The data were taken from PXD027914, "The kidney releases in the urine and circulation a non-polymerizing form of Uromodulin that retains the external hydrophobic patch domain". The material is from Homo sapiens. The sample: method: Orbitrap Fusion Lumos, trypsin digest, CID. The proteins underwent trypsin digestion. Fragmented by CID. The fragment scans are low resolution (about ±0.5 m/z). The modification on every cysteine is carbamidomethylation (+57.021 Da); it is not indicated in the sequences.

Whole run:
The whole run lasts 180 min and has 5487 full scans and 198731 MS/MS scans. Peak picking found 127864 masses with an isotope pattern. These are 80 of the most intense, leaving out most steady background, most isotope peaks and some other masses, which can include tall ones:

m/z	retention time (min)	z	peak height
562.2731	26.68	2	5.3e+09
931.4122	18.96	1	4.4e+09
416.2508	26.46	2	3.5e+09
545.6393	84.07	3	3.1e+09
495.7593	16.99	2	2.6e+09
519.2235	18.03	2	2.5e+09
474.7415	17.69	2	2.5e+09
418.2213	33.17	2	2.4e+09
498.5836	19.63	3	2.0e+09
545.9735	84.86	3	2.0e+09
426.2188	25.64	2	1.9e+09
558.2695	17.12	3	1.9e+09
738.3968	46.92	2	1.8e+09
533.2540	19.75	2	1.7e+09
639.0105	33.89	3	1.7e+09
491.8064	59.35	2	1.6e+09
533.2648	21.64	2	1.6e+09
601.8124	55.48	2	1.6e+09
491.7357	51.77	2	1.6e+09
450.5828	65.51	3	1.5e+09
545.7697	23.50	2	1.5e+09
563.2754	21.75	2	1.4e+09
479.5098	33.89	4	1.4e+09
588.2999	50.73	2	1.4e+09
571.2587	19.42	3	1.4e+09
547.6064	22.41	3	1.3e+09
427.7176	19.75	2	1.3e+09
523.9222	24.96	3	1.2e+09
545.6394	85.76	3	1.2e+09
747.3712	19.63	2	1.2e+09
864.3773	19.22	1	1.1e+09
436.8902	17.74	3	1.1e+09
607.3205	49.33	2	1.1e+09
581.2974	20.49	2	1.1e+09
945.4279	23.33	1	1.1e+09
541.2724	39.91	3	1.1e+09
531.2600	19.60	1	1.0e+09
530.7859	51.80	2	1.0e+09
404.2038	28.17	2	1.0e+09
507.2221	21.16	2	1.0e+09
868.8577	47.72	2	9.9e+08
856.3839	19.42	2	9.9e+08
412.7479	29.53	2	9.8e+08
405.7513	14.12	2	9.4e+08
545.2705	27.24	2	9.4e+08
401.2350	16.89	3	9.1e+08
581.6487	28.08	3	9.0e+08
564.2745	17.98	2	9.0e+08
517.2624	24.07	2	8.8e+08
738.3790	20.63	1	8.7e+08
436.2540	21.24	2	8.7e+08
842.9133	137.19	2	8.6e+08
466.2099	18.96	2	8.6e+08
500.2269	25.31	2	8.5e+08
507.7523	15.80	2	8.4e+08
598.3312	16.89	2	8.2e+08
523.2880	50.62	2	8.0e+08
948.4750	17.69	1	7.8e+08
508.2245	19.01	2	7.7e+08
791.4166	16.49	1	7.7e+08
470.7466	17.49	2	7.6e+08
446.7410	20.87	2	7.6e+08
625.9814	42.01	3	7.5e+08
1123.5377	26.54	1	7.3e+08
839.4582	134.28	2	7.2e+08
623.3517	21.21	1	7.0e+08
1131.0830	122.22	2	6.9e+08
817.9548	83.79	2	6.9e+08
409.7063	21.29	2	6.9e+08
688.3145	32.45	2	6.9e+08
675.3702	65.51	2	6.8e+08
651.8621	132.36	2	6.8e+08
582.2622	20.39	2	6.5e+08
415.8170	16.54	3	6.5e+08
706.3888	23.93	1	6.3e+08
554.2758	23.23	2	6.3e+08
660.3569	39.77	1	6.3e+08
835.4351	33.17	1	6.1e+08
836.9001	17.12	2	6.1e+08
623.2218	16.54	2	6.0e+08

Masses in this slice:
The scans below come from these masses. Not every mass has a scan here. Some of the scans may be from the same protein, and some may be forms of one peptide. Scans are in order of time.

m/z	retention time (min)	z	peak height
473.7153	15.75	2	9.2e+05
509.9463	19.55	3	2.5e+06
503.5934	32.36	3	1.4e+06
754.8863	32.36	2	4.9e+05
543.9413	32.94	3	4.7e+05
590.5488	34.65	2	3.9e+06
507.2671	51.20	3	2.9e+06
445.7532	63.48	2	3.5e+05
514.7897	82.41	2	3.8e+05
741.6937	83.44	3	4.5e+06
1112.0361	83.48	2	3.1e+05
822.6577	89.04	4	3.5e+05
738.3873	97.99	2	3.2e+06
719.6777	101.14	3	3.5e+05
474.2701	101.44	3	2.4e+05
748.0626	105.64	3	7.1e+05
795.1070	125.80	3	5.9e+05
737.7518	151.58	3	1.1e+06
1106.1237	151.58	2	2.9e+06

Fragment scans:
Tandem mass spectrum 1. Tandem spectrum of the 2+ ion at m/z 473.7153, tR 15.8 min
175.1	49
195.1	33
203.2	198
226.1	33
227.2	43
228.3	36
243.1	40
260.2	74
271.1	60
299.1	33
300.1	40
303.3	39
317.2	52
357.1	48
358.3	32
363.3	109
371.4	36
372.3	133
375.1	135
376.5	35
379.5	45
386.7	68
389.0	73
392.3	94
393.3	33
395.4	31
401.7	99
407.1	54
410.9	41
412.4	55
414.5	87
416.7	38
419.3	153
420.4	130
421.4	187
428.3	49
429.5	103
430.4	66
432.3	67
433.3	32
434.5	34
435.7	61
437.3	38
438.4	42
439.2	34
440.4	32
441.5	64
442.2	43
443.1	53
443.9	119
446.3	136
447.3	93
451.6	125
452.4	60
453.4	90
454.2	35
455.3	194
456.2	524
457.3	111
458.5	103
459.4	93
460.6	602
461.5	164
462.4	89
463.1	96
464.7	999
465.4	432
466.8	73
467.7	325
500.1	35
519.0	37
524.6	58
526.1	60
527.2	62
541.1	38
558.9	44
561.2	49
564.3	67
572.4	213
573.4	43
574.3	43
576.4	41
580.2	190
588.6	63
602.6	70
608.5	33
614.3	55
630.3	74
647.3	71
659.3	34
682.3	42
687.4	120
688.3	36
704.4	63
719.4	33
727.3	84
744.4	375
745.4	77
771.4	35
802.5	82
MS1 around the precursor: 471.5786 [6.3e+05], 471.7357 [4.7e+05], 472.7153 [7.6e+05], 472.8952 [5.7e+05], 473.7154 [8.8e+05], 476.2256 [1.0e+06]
Best hit: SGDDVRNPS [very strong, 99%]
Protein: Collagen alpha-3(VI) chain (COL6A3, P12111)
Peaks accounted for:
203.2	y2
260.2	b3
317.2	y3
357.1	b4-H2O
375.1	b4
401.7	y7²⁺
421.4	b8²⁺ or y8-H2O²⁺
446.3	a5
455.3	y4-H2O
456.2	b5-H2O or y4-NH3
464.7	prec-H2O²⁺
572.4	y5
573.4	y5 M+1
630.3	b6
687.4	y6
688.3	y6 M+1
727.3	b7-NH3
744.4	b7
745.4	b7 M+1
802.5	y7

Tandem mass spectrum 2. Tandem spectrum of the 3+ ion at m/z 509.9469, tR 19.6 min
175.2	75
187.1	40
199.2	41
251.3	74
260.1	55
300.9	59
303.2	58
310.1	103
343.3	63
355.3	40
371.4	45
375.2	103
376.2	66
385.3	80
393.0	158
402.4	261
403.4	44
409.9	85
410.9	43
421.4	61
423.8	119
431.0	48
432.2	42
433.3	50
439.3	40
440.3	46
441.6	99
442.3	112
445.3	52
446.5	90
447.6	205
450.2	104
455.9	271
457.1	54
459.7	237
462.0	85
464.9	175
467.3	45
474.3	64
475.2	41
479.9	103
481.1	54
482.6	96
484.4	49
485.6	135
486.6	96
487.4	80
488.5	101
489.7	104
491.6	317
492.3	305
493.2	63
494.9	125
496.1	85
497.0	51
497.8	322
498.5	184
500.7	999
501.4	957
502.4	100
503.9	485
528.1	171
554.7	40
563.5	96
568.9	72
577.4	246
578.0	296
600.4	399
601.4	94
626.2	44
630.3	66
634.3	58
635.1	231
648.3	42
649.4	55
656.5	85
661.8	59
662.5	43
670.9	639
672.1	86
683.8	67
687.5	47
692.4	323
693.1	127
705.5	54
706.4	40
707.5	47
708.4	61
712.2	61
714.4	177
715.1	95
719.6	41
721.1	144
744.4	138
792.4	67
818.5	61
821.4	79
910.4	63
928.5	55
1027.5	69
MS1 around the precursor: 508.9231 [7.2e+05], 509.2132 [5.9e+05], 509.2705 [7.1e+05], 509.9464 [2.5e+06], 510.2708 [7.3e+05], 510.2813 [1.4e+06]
Compared with scan 1, the neutral mass is about 581.40 Da heavier. The peaks in common include scan 1's b3, b4, b6 and b7. Moved by the same mass, divided by the ion's charge: scan 1's y7²⁺ to 692.4 (y12²⁺ here).
Best hit: SGDDVRNPSVVVKR [very strong, 99%]
Protein: Collagen alpha-3(VI) chain (COL6A3, P12111)
Peaks accounted for:
175.2	y1
260.1	b3
303.2	y2
375.2	b4
385.3	y3-NH3 or y10³⁺
393.0	y7²⁺
402.4	y3
403.4	y3 M+1
421.4	b8²⁺
423.8	y11³⁺
450.2	y8²⁺
464.9	b9²⁺
474.3	b5
501.4	y4
502.4	y4 M+1
503.9	prec-H2O³⁺
528.1	y9²⁺
577.4	y10²⁺
600.4	y5
601.4	y5 M+1
630.3	b6
635.1	y11²⁺
687.5	y6
692.4	y12²⁺
721.1	y13²⁺
744.4	b7
928.5	b9
1027.5	b10

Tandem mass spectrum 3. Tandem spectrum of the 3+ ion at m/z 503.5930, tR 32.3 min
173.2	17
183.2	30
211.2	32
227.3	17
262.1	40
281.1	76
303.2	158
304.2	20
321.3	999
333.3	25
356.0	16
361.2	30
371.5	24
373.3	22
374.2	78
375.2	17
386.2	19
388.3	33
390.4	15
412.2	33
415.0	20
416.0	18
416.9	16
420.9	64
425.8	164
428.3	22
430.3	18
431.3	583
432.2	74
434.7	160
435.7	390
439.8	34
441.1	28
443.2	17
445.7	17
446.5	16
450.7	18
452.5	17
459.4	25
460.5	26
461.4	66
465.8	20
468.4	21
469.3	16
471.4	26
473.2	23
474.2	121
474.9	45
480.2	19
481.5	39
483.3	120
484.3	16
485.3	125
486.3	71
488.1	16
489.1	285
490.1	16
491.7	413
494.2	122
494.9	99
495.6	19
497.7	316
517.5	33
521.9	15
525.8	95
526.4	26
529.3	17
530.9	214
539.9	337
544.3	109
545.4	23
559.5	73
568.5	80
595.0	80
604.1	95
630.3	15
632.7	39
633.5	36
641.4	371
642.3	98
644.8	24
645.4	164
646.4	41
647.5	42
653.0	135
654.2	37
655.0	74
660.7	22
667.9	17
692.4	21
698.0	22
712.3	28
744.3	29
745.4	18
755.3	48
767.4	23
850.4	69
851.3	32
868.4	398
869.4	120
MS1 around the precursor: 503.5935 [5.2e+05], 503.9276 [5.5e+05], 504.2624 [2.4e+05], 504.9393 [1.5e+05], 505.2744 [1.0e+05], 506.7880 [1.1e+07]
Best hit: LLCHADGTPLGAGAR [very strong, 99%]
Protein: Glutathione hydrolase 6 (GGT6, Q6P531)
Peaks accounted for:
303.2	y3
321.3	y7²⁺
374.2	y4
375.2	y4 M+1
425.8	b8-H2O²⁺
431.3	y5
432.2	y5 M+1
434.7	b8²⁺
474.2	b9-H2O²⁺
483.3	b9²⁺
497.7	prec-H2O³⁺
530.9	b10-H2O²⁺
539.9	b10²⁺
544.3	y6
545.4	y6 M+1
568.5	b11²⁺
604.1	b12²⁺
641.4	y7
642.3	y7 M+1
767.4	b7
850.4	b8-H2O
851.3	b8-H2O M+1
868.4	b8
869.4	b8 M+1

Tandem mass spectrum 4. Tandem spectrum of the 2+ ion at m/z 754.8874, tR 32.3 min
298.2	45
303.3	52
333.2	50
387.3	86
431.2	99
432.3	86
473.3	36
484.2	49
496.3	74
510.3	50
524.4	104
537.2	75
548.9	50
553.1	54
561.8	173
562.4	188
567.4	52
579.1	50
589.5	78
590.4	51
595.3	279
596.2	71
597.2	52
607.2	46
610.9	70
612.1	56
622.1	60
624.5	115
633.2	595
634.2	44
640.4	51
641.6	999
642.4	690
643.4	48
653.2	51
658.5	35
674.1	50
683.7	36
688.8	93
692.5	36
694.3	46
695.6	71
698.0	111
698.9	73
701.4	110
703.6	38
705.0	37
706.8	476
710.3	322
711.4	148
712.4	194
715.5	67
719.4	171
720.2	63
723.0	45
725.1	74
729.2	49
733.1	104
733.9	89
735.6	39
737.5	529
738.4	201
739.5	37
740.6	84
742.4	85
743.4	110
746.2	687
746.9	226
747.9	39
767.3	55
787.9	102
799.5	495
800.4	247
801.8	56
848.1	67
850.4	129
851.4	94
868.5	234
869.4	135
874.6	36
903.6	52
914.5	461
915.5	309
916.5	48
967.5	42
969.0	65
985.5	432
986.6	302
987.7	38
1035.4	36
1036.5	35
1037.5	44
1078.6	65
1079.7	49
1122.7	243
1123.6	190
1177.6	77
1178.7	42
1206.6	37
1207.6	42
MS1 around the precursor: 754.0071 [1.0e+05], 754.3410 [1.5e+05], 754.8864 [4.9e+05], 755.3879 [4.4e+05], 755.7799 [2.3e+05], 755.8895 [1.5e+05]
The same neutral mass as scan 3, in a different charge state and at about the same time. Recurring here: scan 3's b8, y3, y5 and y7.
Best hit: LLCHADGTPLGAGAR [very strong, 99%]
Protein: Glutathione hydrolase 6 (GGT6, Q6P531)
Peaks accounted for:
303.3	y3
387.3	b3
431.2	y5
496.3	a4
524.4	b4
561.8	y12²⁺
567.4	a5
595.3	b5
596.2	b5 M+1
641.6	y7
710.3	b6
711.4	b6 M+1
742.4	y8
746.2	prec-H2O²⁺
799.5	y9
800.4	y9 M+1
850.4	b8-H2O
868.5	b8
869.4	b8 M+1
914.5	y10
915.5	y10 M+1
967.5	y11-H2O
985.5	y11
986.6	y11 M+1
1078.6	b10
1079.7	b10 M+1
1122.7	y12
1123.6	y12 M+1
1206.6	b12

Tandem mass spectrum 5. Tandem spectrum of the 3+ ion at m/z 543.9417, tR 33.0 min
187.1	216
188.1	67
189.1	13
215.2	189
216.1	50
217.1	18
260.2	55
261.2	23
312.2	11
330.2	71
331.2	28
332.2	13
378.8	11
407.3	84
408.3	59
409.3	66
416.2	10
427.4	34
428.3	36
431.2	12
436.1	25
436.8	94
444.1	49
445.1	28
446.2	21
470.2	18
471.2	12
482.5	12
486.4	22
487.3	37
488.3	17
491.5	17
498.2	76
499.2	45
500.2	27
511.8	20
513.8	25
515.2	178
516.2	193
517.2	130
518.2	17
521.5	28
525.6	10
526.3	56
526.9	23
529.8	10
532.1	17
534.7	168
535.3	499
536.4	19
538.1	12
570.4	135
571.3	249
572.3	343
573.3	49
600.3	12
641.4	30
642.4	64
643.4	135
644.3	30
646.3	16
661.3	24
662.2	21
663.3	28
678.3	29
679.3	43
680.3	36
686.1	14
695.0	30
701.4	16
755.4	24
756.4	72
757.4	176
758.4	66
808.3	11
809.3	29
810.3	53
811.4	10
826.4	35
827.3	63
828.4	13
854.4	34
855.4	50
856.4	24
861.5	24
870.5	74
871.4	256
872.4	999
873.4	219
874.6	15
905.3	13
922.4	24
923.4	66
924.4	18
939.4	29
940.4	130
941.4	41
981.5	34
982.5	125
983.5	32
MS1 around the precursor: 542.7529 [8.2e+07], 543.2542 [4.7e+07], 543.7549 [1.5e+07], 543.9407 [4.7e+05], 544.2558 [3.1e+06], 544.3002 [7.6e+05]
Best hit: LDEASGANDEIVQLR [very strong, 98%]
Protein: Citron Rho-interacting kinase (CIT, O14578)
Peaks accounted for:
215.2	b4²⁺
330.2	a3
436.8	y7²⁺
515.2	y4
516.2	b5
757.4	y6
872.4	y7
873.4	y7 M+1

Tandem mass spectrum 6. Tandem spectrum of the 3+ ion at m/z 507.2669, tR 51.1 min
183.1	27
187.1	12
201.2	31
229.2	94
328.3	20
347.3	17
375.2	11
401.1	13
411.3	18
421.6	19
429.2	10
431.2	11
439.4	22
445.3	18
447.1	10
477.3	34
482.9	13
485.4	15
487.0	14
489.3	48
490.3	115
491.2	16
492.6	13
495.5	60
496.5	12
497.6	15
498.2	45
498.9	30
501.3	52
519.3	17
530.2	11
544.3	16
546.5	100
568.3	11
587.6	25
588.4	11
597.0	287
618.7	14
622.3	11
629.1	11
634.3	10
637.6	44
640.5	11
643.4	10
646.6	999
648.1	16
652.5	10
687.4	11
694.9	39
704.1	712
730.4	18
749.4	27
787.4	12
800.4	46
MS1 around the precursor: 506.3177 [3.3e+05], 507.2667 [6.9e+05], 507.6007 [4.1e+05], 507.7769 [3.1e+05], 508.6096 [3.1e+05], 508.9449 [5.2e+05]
Best hit: IN(deam)VTTLKDDGDISK [very strong, 99%]
Protein: Glycoprotein integral membrane protein 1 (GINM1, Q9NU53)
Peaks accounted for:
201.2	a2
229.2	b2
439.4	y8²⁺
546.5	y10²⁺
587.6	b11²⁺
597.0	y11²⁺
637.6	y12-H2O²⁺
646.6	y12²⁺
694.9	y13-H2O²⁺
704.1	y13²⁺
749.4	y7

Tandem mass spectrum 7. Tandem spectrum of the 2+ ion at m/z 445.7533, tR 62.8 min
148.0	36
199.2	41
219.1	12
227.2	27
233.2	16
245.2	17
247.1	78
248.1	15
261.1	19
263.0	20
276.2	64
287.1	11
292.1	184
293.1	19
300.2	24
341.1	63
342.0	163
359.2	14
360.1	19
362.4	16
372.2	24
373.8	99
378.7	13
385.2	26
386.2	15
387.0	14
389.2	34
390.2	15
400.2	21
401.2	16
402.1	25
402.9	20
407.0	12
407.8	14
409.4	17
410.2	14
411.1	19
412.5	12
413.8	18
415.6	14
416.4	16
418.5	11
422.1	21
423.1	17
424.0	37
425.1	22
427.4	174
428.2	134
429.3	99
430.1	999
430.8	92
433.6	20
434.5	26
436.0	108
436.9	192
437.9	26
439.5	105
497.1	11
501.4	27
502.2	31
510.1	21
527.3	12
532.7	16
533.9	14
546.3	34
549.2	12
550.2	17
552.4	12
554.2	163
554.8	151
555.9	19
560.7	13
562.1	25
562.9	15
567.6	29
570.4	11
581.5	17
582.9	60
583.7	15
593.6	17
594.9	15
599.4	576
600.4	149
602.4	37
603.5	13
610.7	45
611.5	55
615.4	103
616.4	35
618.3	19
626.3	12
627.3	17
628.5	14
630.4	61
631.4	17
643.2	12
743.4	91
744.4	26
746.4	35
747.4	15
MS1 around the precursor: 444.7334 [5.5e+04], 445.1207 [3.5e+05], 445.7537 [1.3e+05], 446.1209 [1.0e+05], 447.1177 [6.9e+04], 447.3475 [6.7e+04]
Best hit: SGFPLLKE [very strong, 99%]
Protein: Collagen alpha-3(VI) chain (COL6A3, P12111)
Peaks accounted for:
148.0	y1
276.2	y2
292.1	b3
300.2	y5²⁺
373.8	y6²⁺
436.9	prec-H2O²⁺
599.4	y5
600.4	y5 M+1
615.4	b6
616.4	b6 M+1
743.4	b7
744.4	b7 M+1
746.4	y6
747.4	y6 M+1

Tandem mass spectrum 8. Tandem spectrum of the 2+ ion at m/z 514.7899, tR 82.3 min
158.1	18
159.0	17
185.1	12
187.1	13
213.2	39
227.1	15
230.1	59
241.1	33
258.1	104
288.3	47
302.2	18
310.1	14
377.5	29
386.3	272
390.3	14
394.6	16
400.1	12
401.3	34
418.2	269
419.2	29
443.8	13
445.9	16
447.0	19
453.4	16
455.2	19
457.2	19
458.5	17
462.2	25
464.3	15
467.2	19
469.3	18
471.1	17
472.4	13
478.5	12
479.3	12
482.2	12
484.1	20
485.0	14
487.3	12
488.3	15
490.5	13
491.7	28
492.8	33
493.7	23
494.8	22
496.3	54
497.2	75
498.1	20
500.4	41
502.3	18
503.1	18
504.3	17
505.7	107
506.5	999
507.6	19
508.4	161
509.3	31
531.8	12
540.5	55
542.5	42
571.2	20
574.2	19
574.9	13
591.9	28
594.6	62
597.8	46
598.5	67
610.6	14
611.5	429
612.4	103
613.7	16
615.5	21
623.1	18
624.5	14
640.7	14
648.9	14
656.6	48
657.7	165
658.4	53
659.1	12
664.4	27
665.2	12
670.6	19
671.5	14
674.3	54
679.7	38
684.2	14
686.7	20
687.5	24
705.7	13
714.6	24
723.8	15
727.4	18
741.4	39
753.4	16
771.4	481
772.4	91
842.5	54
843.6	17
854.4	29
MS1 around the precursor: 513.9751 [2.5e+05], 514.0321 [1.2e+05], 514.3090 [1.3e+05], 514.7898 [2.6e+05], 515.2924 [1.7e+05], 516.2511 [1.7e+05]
Best hit: WACPLILR [very strong, 99%]
Protein: Glutathione hydrolase 6 (GGT6, Q6P531)
Peaks accounted for:
230.1	a2
258.1	b2
288.3	y2
386.3	y6²⁺
401.3	y3
418.2	b3
419.2	b3 M+1
496.3	y4-H2O
497.2	b4-H2O
498.1	b4-H2O M+1
505.7	prec-H2O²⁺
611.5	y5
612.4	y5 M+1
741.4	b6
771.4	y6
772.4	y6 M+1
842.5	y7
843.6	y7 M+1

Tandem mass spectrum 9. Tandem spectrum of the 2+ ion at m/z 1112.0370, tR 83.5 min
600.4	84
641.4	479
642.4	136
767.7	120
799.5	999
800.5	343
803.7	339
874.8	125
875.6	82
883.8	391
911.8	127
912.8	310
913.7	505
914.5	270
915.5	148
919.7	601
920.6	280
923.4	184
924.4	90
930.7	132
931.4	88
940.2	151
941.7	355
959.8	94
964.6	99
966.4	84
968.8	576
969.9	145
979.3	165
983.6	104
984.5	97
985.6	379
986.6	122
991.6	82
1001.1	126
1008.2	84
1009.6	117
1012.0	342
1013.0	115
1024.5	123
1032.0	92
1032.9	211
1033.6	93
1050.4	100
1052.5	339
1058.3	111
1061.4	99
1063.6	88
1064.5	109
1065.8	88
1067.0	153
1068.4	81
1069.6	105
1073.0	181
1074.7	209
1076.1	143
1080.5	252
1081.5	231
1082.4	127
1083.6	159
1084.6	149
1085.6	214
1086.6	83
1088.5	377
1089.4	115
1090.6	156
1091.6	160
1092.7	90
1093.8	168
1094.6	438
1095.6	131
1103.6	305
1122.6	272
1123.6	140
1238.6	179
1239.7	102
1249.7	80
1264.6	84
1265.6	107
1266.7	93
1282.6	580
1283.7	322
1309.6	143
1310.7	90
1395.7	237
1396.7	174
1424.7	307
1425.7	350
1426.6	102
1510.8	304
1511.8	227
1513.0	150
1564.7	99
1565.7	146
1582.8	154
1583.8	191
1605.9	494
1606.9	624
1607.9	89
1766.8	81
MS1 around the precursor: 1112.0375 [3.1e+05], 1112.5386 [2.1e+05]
Relative to scan 4, the neutral mass is about 714.30 Da heavier. Recurring here: scan 4's y7, y9, y10, y11 and y12. Shifted by that mass: that scan's b4 to 1238.6 (b11 here), b5 to 1309.6 (b12 here), b6 to 1424.7 (b13 here), b8 to 1582.8 (b15 here).
Best hit: GTEGLCPLLCHADGTPLGAGAR [very strong, 99%]
Protein: Glutathione hydrolase 6 (GGT6, Q6P531)
Peaks accounted for:
641.4	y7
642.4	y7 M+1
799.5	y9
800.5	y9 M+1
803.7	y16²⁺
883.8	y17²⁺
914.5	y10
915.5	y10 M+1
923.4	b9-H2O
924.4	b9-H2O M+1
940.2	y18²⁺
941.7	b9
968.8	y19²⁺
985.6	y11
986.6	y11 M+1
1083.6	b10-H2O or y21²⁺
1122.6	y12
1123.6	y12 M+1
1238.6	b11
1239.7	b11 M+1
1265.6	y13-NH3
1266.7	y13-NH3 M+1
1282.6	y13
1283.7	y13 M+1
1309.6	b12
1310.7	b12 M+1
1395.7	y14
1396.7	y14 M+1
1424.7	b13
1564.7	b15-H2O
1582.8	b15
1605.9	y16

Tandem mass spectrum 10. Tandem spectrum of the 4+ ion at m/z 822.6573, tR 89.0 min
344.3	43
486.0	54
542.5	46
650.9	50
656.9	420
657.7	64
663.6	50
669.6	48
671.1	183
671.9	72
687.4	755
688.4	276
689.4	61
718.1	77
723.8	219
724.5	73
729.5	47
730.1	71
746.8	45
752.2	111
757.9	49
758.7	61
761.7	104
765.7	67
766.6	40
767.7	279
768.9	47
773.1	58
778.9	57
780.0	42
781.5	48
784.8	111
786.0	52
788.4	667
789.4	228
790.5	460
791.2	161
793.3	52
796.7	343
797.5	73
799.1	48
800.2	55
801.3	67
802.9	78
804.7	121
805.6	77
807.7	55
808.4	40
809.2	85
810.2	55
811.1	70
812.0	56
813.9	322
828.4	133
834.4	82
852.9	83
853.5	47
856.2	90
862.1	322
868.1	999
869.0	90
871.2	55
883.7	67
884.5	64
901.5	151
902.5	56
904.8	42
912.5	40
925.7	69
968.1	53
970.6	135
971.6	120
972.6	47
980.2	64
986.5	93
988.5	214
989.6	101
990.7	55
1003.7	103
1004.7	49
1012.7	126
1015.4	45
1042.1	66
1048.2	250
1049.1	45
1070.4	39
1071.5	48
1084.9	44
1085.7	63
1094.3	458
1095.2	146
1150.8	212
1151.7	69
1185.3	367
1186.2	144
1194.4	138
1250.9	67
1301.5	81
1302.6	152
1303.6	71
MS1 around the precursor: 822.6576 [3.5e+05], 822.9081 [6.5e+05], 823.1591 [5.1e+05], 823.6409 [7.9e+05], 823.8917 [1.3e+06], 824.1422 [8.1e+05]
Best hit: AGVETTTPSKQSN(deam)NKYAASSYLSLTPEQWK [weak, 50%] / AGVETTTPSKQSNN(deam)KYAASSYLSLTPEQWK [very weak, 15%] / AGVETTTPSKQ(deam)SNNKYAASSYLSLTPEQWK [very weak, 10%]
The peaks do not settle the modification site.
Protein: Immunoglobulin lambda constant 2 (IGLC2, P0DOY2) (or a close relative), if the peptide is right
Peaks accounted for, taking the likeliest candidate:
687.4	y5
688.4	y5 M+1
767.7	b22³⁺
788.4	y6
789.4	y6 M+1
796.7	b23³⁺
834.4	b24³⁺
868.1	b25³⁺
901.5	y7
902.5	y7 M+1
970.6	y8-H2O
988.5	y8
989.6	y8 M+1
1003.7	b20-H2O²⁺
1012.7	b20²⁺
1094.3	b21²⁺
1150.8	b22²⁺
1185.3	b23-H2O²⁺
1194.4	b23²⁺
1301.5	b25²⁺
1302.6	b13
1303.6	b13 M+1

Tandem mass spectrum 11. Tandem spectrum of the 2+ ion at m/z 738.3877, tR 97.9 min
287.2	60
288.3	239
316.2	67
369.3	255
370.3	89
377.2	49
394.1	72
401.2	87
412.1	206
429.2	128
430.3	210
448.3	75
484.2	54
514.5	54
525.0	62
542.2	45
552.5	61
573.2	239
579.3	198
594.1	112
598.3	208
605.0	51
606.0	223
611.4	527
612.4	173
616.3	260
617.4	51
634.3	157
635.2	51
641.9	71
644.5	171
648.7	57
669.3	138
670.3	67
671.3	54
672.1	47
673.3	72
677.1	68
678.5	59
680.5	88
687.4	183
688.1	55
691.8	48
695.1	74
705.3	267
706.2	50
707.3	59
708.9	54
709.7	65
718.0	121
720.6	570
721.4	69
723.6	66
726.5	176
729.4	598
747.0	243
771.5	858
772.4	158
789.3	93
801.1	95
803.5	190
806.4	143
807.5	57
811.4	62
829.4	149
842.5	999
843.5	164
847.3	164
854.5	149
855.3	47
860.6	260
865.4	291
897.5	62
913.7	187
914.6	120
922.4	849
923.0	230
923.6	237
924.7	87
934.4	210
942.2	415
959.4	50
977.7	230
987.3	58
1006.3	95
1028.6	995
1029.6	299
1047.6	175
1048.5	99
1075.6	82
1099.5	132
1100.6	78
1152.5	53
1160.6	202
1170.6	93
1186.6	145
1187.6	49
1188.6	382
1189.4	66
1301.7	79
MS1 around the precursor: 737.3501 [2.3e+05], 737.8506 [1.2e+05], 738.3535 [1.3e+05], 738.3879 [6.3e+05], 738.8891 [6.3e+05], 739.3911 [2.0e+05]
Compared with scan 8, the neutral mass is about 447.20 Da heavier. The peaks in common include that scan's y2, y3, y5, y6 and y7. Moved by the same mass: that scan's b2 to 705.3 (b7 here), b3 to 865.4 (b8 here), b6 to 1188.6 (b11 here).
Best hit: STTSAWACPLILR [very strong, 99%]
Protein: Glutathione hydrolase 6 (GGT6, Q6P531)
Peaks accounted for:
288.3	y2
377.2	b4
401.2	y3
430.3	b5-H2O
448.3	b5
514.5	y4
594.1	y10²⁺
611.4	y5
612.4	y5 M+1
616.3	b6-H2O
617.4	b6-H2O M+1
634.3	b6
635.2	b6 M+1
644.5	y11²⁺
687.4	b7-H2O
705.3	b7
706.2	b7 M+1
729.4	prec-H2O²⁺
771.5	y6
772.4	y6 M+1
842.5	y7
843.5	y7 M+1
847.3	b8-H2O
865.4	b8
934.4	a9
1028.6	y8
1029.6	y8 M+1
1075.6	b10
1099.5	y9
1100.6	y9 M+1
1160.6	a11
1170.6	b11-H2O
1186.6	y10
1187.6	y10 M+1
1188.6	b11
1189.4	b11 M+1
1301.7	b12

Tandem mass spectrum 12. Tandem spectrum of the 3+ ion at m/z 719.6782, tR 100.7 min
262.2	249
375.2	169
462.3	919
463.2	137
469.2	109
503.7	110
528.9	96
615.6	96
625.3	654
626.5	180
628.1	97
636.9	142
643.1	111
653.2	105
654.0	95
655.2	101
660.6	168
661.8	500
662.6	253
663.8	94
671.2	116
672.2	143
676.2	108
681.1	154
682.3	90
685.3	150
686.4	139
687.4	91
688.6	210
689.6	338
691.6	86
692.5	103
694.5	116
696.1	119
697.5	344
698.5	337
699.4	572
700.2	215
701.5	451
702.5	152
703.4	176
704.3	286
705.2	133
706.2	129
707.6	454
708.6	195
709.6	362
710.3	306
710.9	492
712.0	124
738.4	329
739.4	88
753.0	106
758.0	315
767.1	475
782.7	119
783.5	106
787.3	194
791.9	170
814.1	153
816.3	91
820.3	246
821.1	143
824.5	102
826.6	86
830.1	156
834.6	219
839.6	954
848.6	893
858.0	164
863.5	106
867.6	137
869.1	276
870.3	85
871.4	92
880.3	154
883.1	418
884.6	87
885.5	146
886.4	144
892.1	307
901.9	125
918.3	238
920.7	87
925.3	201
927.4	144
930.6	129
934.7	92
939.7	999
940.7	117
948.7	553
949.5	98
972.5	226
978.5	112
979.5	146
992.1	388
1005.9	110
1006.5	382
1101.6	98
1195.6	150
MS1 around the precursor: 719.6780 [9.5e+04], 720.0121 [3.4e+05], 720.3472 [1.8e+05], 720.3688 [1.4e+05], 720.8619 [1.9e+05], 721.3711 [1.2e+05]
Best hit: HSN(deam)YTLPLEESM(ox)LYSISR [strong, 85%]
Protein: Glycoprotein integral membrane protein 1 (GINM1, Q9NU53)
Peaks accounted for:
262.2	y2
375.2	y3
462.3	y4
463.2	y4 M+1
528.9	b9²⁺
625.3	y5
626.5	y5 M+1
636.9	b11²⁺
672.2	y11²⁺
699.4	b6-H2O
700.2	b6-H2O M+1
701.5	b12-H2O²⁺
710.3	b12²⁺
738.4	y6
739.4	y6 M+1
758.0	b13-H2O²⁺
767.1	b13²⁺
848.6	b14²⁺
883.1	b15-H2O²⁺
885.5	y7
892.1	b15²⁺
927.4	b8
939.7	b16-H2O²⁺
948.7	b16²⁺
972.5	y8
992.1	b17²⁺
1101.6	y9

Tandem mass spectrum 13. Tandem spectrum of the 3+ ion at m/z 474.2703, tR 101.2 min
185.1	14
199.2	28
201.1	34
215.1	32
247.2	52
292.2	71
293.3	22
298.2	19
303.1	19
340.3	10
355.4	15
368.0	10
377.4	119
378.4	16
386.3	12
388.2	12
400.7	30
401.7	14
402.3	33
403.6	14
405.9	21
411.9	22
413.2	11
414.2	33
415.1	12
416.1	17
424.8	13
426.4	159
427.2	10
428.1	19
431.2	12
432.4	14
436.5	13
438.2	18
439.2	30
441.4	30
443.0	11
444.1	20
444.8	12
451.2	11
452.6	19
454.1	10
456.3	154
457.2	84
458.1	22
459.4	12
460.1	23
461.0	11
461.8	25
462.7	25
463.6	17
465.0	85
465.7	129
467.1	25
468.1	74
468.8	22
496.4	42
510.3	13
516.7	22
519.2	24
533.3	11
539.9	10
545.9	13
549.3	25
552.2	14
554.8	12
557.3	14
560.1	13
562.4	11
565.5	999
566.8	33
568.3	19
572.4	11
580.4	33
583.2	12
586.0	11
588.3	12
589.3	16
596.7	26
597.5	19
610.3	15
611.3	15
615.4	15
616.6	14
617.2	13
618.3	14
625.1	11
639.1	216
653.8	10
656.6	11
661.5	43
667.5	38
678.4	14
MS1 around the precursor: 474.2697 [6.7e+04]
Relative to scan 7, this peptide measures about 530.30 Da heavier. Shared peaks include scan 7's b3. Moved by the same mass, divided by the ion's charge: scan 7's y5²⁺ to 565.5 (y9²⁺ here), y6²⁺ to 639.1 (y10²⁺ here).
Best hit: SGFPLLKEFVQR [very strong, 99%]
Protein: Collagen alpha-3(VI) chain (COL6A3, P12111)
Peaks accounted for:
292.2	b3
377.4	y9³⁺
402.3	y3
426.4	y10³⁺
549.3	y4
565.5	y9²⁺
639.1	y10²⁺
667.5	y11²⁺

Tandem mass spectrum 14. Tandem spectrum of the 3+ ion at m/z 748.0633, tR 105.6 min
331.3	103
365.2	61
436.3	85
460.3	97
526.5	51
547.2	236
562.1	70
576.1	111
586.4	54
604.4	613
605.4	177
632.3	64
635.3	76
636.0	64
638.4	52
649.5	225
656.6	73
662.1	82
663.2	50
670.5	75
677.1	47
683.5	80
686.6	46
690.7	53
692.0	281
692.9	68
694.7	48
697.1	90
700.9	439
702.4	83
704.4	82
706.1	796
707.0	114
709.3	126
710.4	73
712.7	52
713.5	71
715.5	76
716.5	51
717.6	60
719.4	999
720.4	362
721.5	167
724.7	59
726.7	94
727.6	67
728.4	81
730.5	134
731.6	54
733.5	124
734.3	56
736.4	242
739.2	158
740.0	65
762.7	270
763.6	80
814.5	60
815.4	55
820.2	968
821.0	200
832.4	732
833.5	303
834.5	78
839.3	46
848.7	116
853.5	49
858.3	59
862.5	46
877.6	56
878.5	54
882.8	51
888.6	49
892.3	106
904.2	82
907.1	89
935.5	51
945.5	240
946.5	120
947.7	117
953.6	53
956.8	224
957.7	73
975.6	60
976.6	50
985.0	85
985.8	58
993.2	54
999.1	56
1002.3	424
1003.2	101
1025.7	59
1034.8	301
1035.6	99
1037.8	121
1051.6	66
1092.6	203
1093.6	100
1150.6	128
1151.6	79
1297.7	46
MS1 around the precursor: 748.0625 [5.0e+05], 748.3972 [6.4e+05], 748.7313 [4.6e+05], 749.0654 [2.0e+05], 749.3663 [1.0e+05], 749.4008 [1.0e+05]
Best hit: APAPVSGEKDVVFLLDGSEGVR [very strong, 99%]
Protein: Collagen alpha-3(VI) chain (COL6A3, P12111)
Peaks accounted for:
331.3	y3
436.3	b5
460.3	y4
526.5	b11²⁺
547.2	y5
576.1	b12²⁺
586.4	y6-H2O
604.4	y6
605.4	y6 M+1
649.5	b13²⁺
697.1	b14-H2O²⁺
706.1	b14²⁺
709.3	b8
710.4	b8 M+1
719.4	y7
720.4	y7 M+1
762.7	b15²⁺
814.5	y8-H2O
820.2	b16²⁺
832.4	y8
833.5	y8 M+1
848.7	b17²⁺
892.3	b18²⁺
904.2	y17²⁺
945.5	y9
946.5	y9 M+1
953.6	y18²⁺
956.8	b19²⁺
985.0	b20²⁺
1002.3	y19²⁺
1034.8	b21²⁺
1037.8	y20²⁺
1051.6	b11
1092.6	y10
1093.6	y10 M+1
1150.6	b12
1151.6	b12 M+1
1297.7	b13

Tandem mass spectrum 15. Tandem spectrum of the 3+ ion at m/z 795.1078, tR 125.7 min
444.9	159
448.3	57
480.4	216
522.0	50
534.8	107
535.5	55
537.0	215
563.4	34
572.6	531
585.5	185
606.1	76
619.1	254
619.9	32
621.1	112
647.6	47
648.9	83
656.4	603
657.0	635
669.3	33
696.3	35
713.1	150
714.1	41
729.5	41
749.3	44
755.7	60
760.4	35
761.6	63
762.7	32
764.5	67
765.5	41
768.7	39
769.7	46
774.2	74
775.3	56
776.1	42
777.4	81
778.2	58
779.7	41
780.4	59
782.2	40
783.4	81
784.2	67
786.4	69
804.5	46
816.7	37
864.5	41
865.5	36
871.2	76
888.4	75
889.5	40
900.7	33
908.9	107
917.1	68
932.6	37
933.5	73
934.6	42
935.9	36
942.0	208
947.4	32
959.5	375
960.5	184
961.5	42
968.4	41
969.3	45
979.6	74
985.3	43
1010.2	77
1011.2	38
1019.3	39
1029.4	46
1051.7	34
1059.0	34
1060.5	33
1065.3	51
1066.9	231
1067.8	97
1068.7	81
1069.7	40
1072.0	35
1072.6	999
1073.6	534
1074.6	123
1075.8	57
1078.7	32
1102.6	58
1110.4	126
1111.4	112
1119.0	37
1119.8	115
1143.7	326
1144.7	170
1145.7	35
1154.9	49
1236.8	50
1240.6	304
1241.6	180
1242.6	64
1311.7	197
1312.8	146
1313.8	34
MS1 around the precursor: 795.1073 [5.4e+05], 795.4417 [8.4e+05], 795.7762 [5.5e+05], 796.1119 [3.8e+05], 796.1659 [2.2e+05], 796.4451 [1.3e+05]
Best hit: ESQLTALQAARAALESQLRQAK [moderate, 75%]
Protein: Citron Rho-interacting kinase (CIT, O14578), if the peptide is right
Peaks accounted for:
480.4	y8²⁺
537.0	y9²⁺
572.6	y10²⁺
585.5	b11²⁺ or y16³⁺
621.1	b12²⁺
656.4	b13²⁺
713.1	b14²⁺
777.4	b15²⁺
942.0	b18²⁺
959.5	y8
960.5	y8 M+1
1072.6	y9
1073.6	y9 M+1
1143.7	y10
1144.7	y10 M+1
1240.6	b12
1241.6	b12 M+1
1311.7	b13
1312.8	b13 M+1

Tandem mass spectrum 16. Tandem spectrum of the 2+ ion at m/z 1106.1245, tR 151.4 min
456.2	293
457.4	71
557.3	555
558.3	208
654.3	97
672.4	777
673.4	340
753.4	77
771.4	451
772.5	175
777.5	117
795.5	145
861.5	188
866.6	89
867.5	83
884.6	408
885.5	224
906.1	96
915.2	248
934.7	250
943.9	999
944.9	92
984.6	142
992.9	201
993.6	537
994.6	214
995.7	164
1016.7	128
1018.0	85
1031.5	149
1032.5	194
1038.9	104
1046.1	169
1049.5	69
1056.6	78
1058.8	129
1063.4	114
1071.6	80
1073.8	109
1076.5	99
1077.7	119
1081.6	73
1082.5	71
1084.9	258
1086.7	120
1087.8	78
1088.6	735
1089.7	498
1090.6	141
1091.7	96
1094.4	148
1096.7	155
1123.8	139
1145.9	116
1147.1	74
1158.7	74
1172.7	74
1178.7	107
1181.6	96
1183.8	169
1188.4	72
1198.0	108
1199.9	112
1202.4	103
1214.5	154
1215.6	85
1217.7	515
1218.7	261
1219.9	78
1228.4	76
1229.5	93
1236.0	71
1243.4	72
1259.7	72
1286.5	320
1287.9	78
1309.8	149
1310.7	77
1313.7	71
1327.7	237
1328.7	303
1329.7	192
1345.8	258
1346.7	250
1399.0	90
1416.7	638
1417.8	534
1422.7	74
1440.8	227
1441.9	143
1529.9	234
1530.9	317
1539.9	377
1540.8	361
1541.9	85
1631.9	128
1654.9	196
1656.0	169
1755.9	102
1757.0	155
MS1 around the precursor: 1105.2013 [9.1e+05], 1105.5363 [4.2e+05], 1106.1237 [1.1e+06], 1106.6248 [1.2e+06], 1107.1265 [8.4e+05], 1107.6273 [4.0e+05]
Best hit: LLVGPTTLAQEGFLVDTPLAR [very strong, 99%]
Protein: Glutathione hydrolase 6 (GGT6, Q6P531)
Peaks accounted for:
456.2	y4
457.4	y4 M+1
557.3	y5
558.3	y5 M+1
672.4	y6
673.4	y6 M+1
753.4	y7-H2O
771.4	y7
772.5	y7 M+1
777.5	b8-H2O
795.5	b8
866.6	b9
884.6	y8
885.5	y8 M+1
915.2	y17²⁺
943.9	y18²⁺
1031.5	y9
1049.5	y20²⁺
1071.6	y10-NH3
1088.6	y10
1089.7	y10 M+1
1123.8	b11
1217.7	y11
1218.7	y11 M+1
1309.8	b13-H2O
1327.7	b13
1345.8	y12
1346.7	y12 M+1
1416.7	y13
1417.8	y13 M+1
1422.7	b14-H2O
1440.8	b14
1441.9	b14 M+1
1529.9	y14
1539.9	b15
1540.8	b15 M+1
1654.9	b16
1656.0	b16 M+1
1755.9	b17

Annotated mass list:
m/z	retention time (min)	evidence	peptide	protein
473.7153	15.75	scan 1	SGDDVRNPS	COL6A3
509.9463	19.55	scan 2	SGDDVRNPSVVVKR	COL6A3
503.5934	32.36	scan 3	LLCHADGTPLGAGAR	GGT6
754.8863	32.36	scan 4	LLCHADGTPLGAGAR	GGT6
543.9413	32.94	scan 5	LDEASGANDEIVQLR	CIT
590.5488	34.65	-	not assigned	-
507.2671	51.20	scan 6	IN(deam)VTTLKDDGDISK	GINM1
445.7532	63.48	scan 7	SGFPLLKE	COL6A3
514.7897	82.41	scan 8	WACPLILR	GGT6
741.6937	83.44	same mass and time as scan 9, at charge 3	GTEGLCPLLCHADGTPLGAGAR	GGT6
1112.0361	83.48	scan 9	GTEGLCPLLCHADGTPLGAGAR	GGT6
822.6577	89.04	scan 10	AGVETTTPSKQSN(deam)NKYAASSYLSLTPEQWK (uncertain)	IGLC2 (or a close relative), if the peptide is right
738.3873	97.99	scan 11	STTSAWACPLILR	GGT6
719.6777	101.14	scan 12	HSN(deam)YTLPLEESM(ox)LYSISR	GINM1
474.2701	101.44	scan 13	SGFPLLKEFVQR	COL6A3
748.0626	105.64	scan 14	APAPVSGEKDVVFLLDGSEGVR	COL6A3
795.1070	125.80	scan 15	ESQLTALQAARAALESQLRQAK (uncertain)	CIT, if the peptide is right
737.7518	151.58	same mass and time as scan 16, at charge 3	LLVGPTTLAQEGFLVDTPLAR	GGT6
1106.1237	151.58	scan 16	LLVGPTTLAQEGFLVDTPLAR	GGT6

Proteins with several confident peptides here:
- Scans 1, 2, 7, 13 and 14: 5 peptides of Collagen alpha-3(VI) chain (COL6A3, P12111). These scans cover residues 1020-1053 and 1144-1157 of its 3177 residues.
- Scans 3, 4, 8, 9, 11 and 16: 5 peptides of Glutathione hydrolase 6 (GGT6, Q6P531). These scans cover residues 201-221, 227-248 and 393-405 of its 493 residues.
- Scans 6 and 12: 2 peptides of Glycoprotein integral membrane protein 1 (GINM1, Q9NU53). These scans cover residues 45-58 and 164-181 of its 330 residues.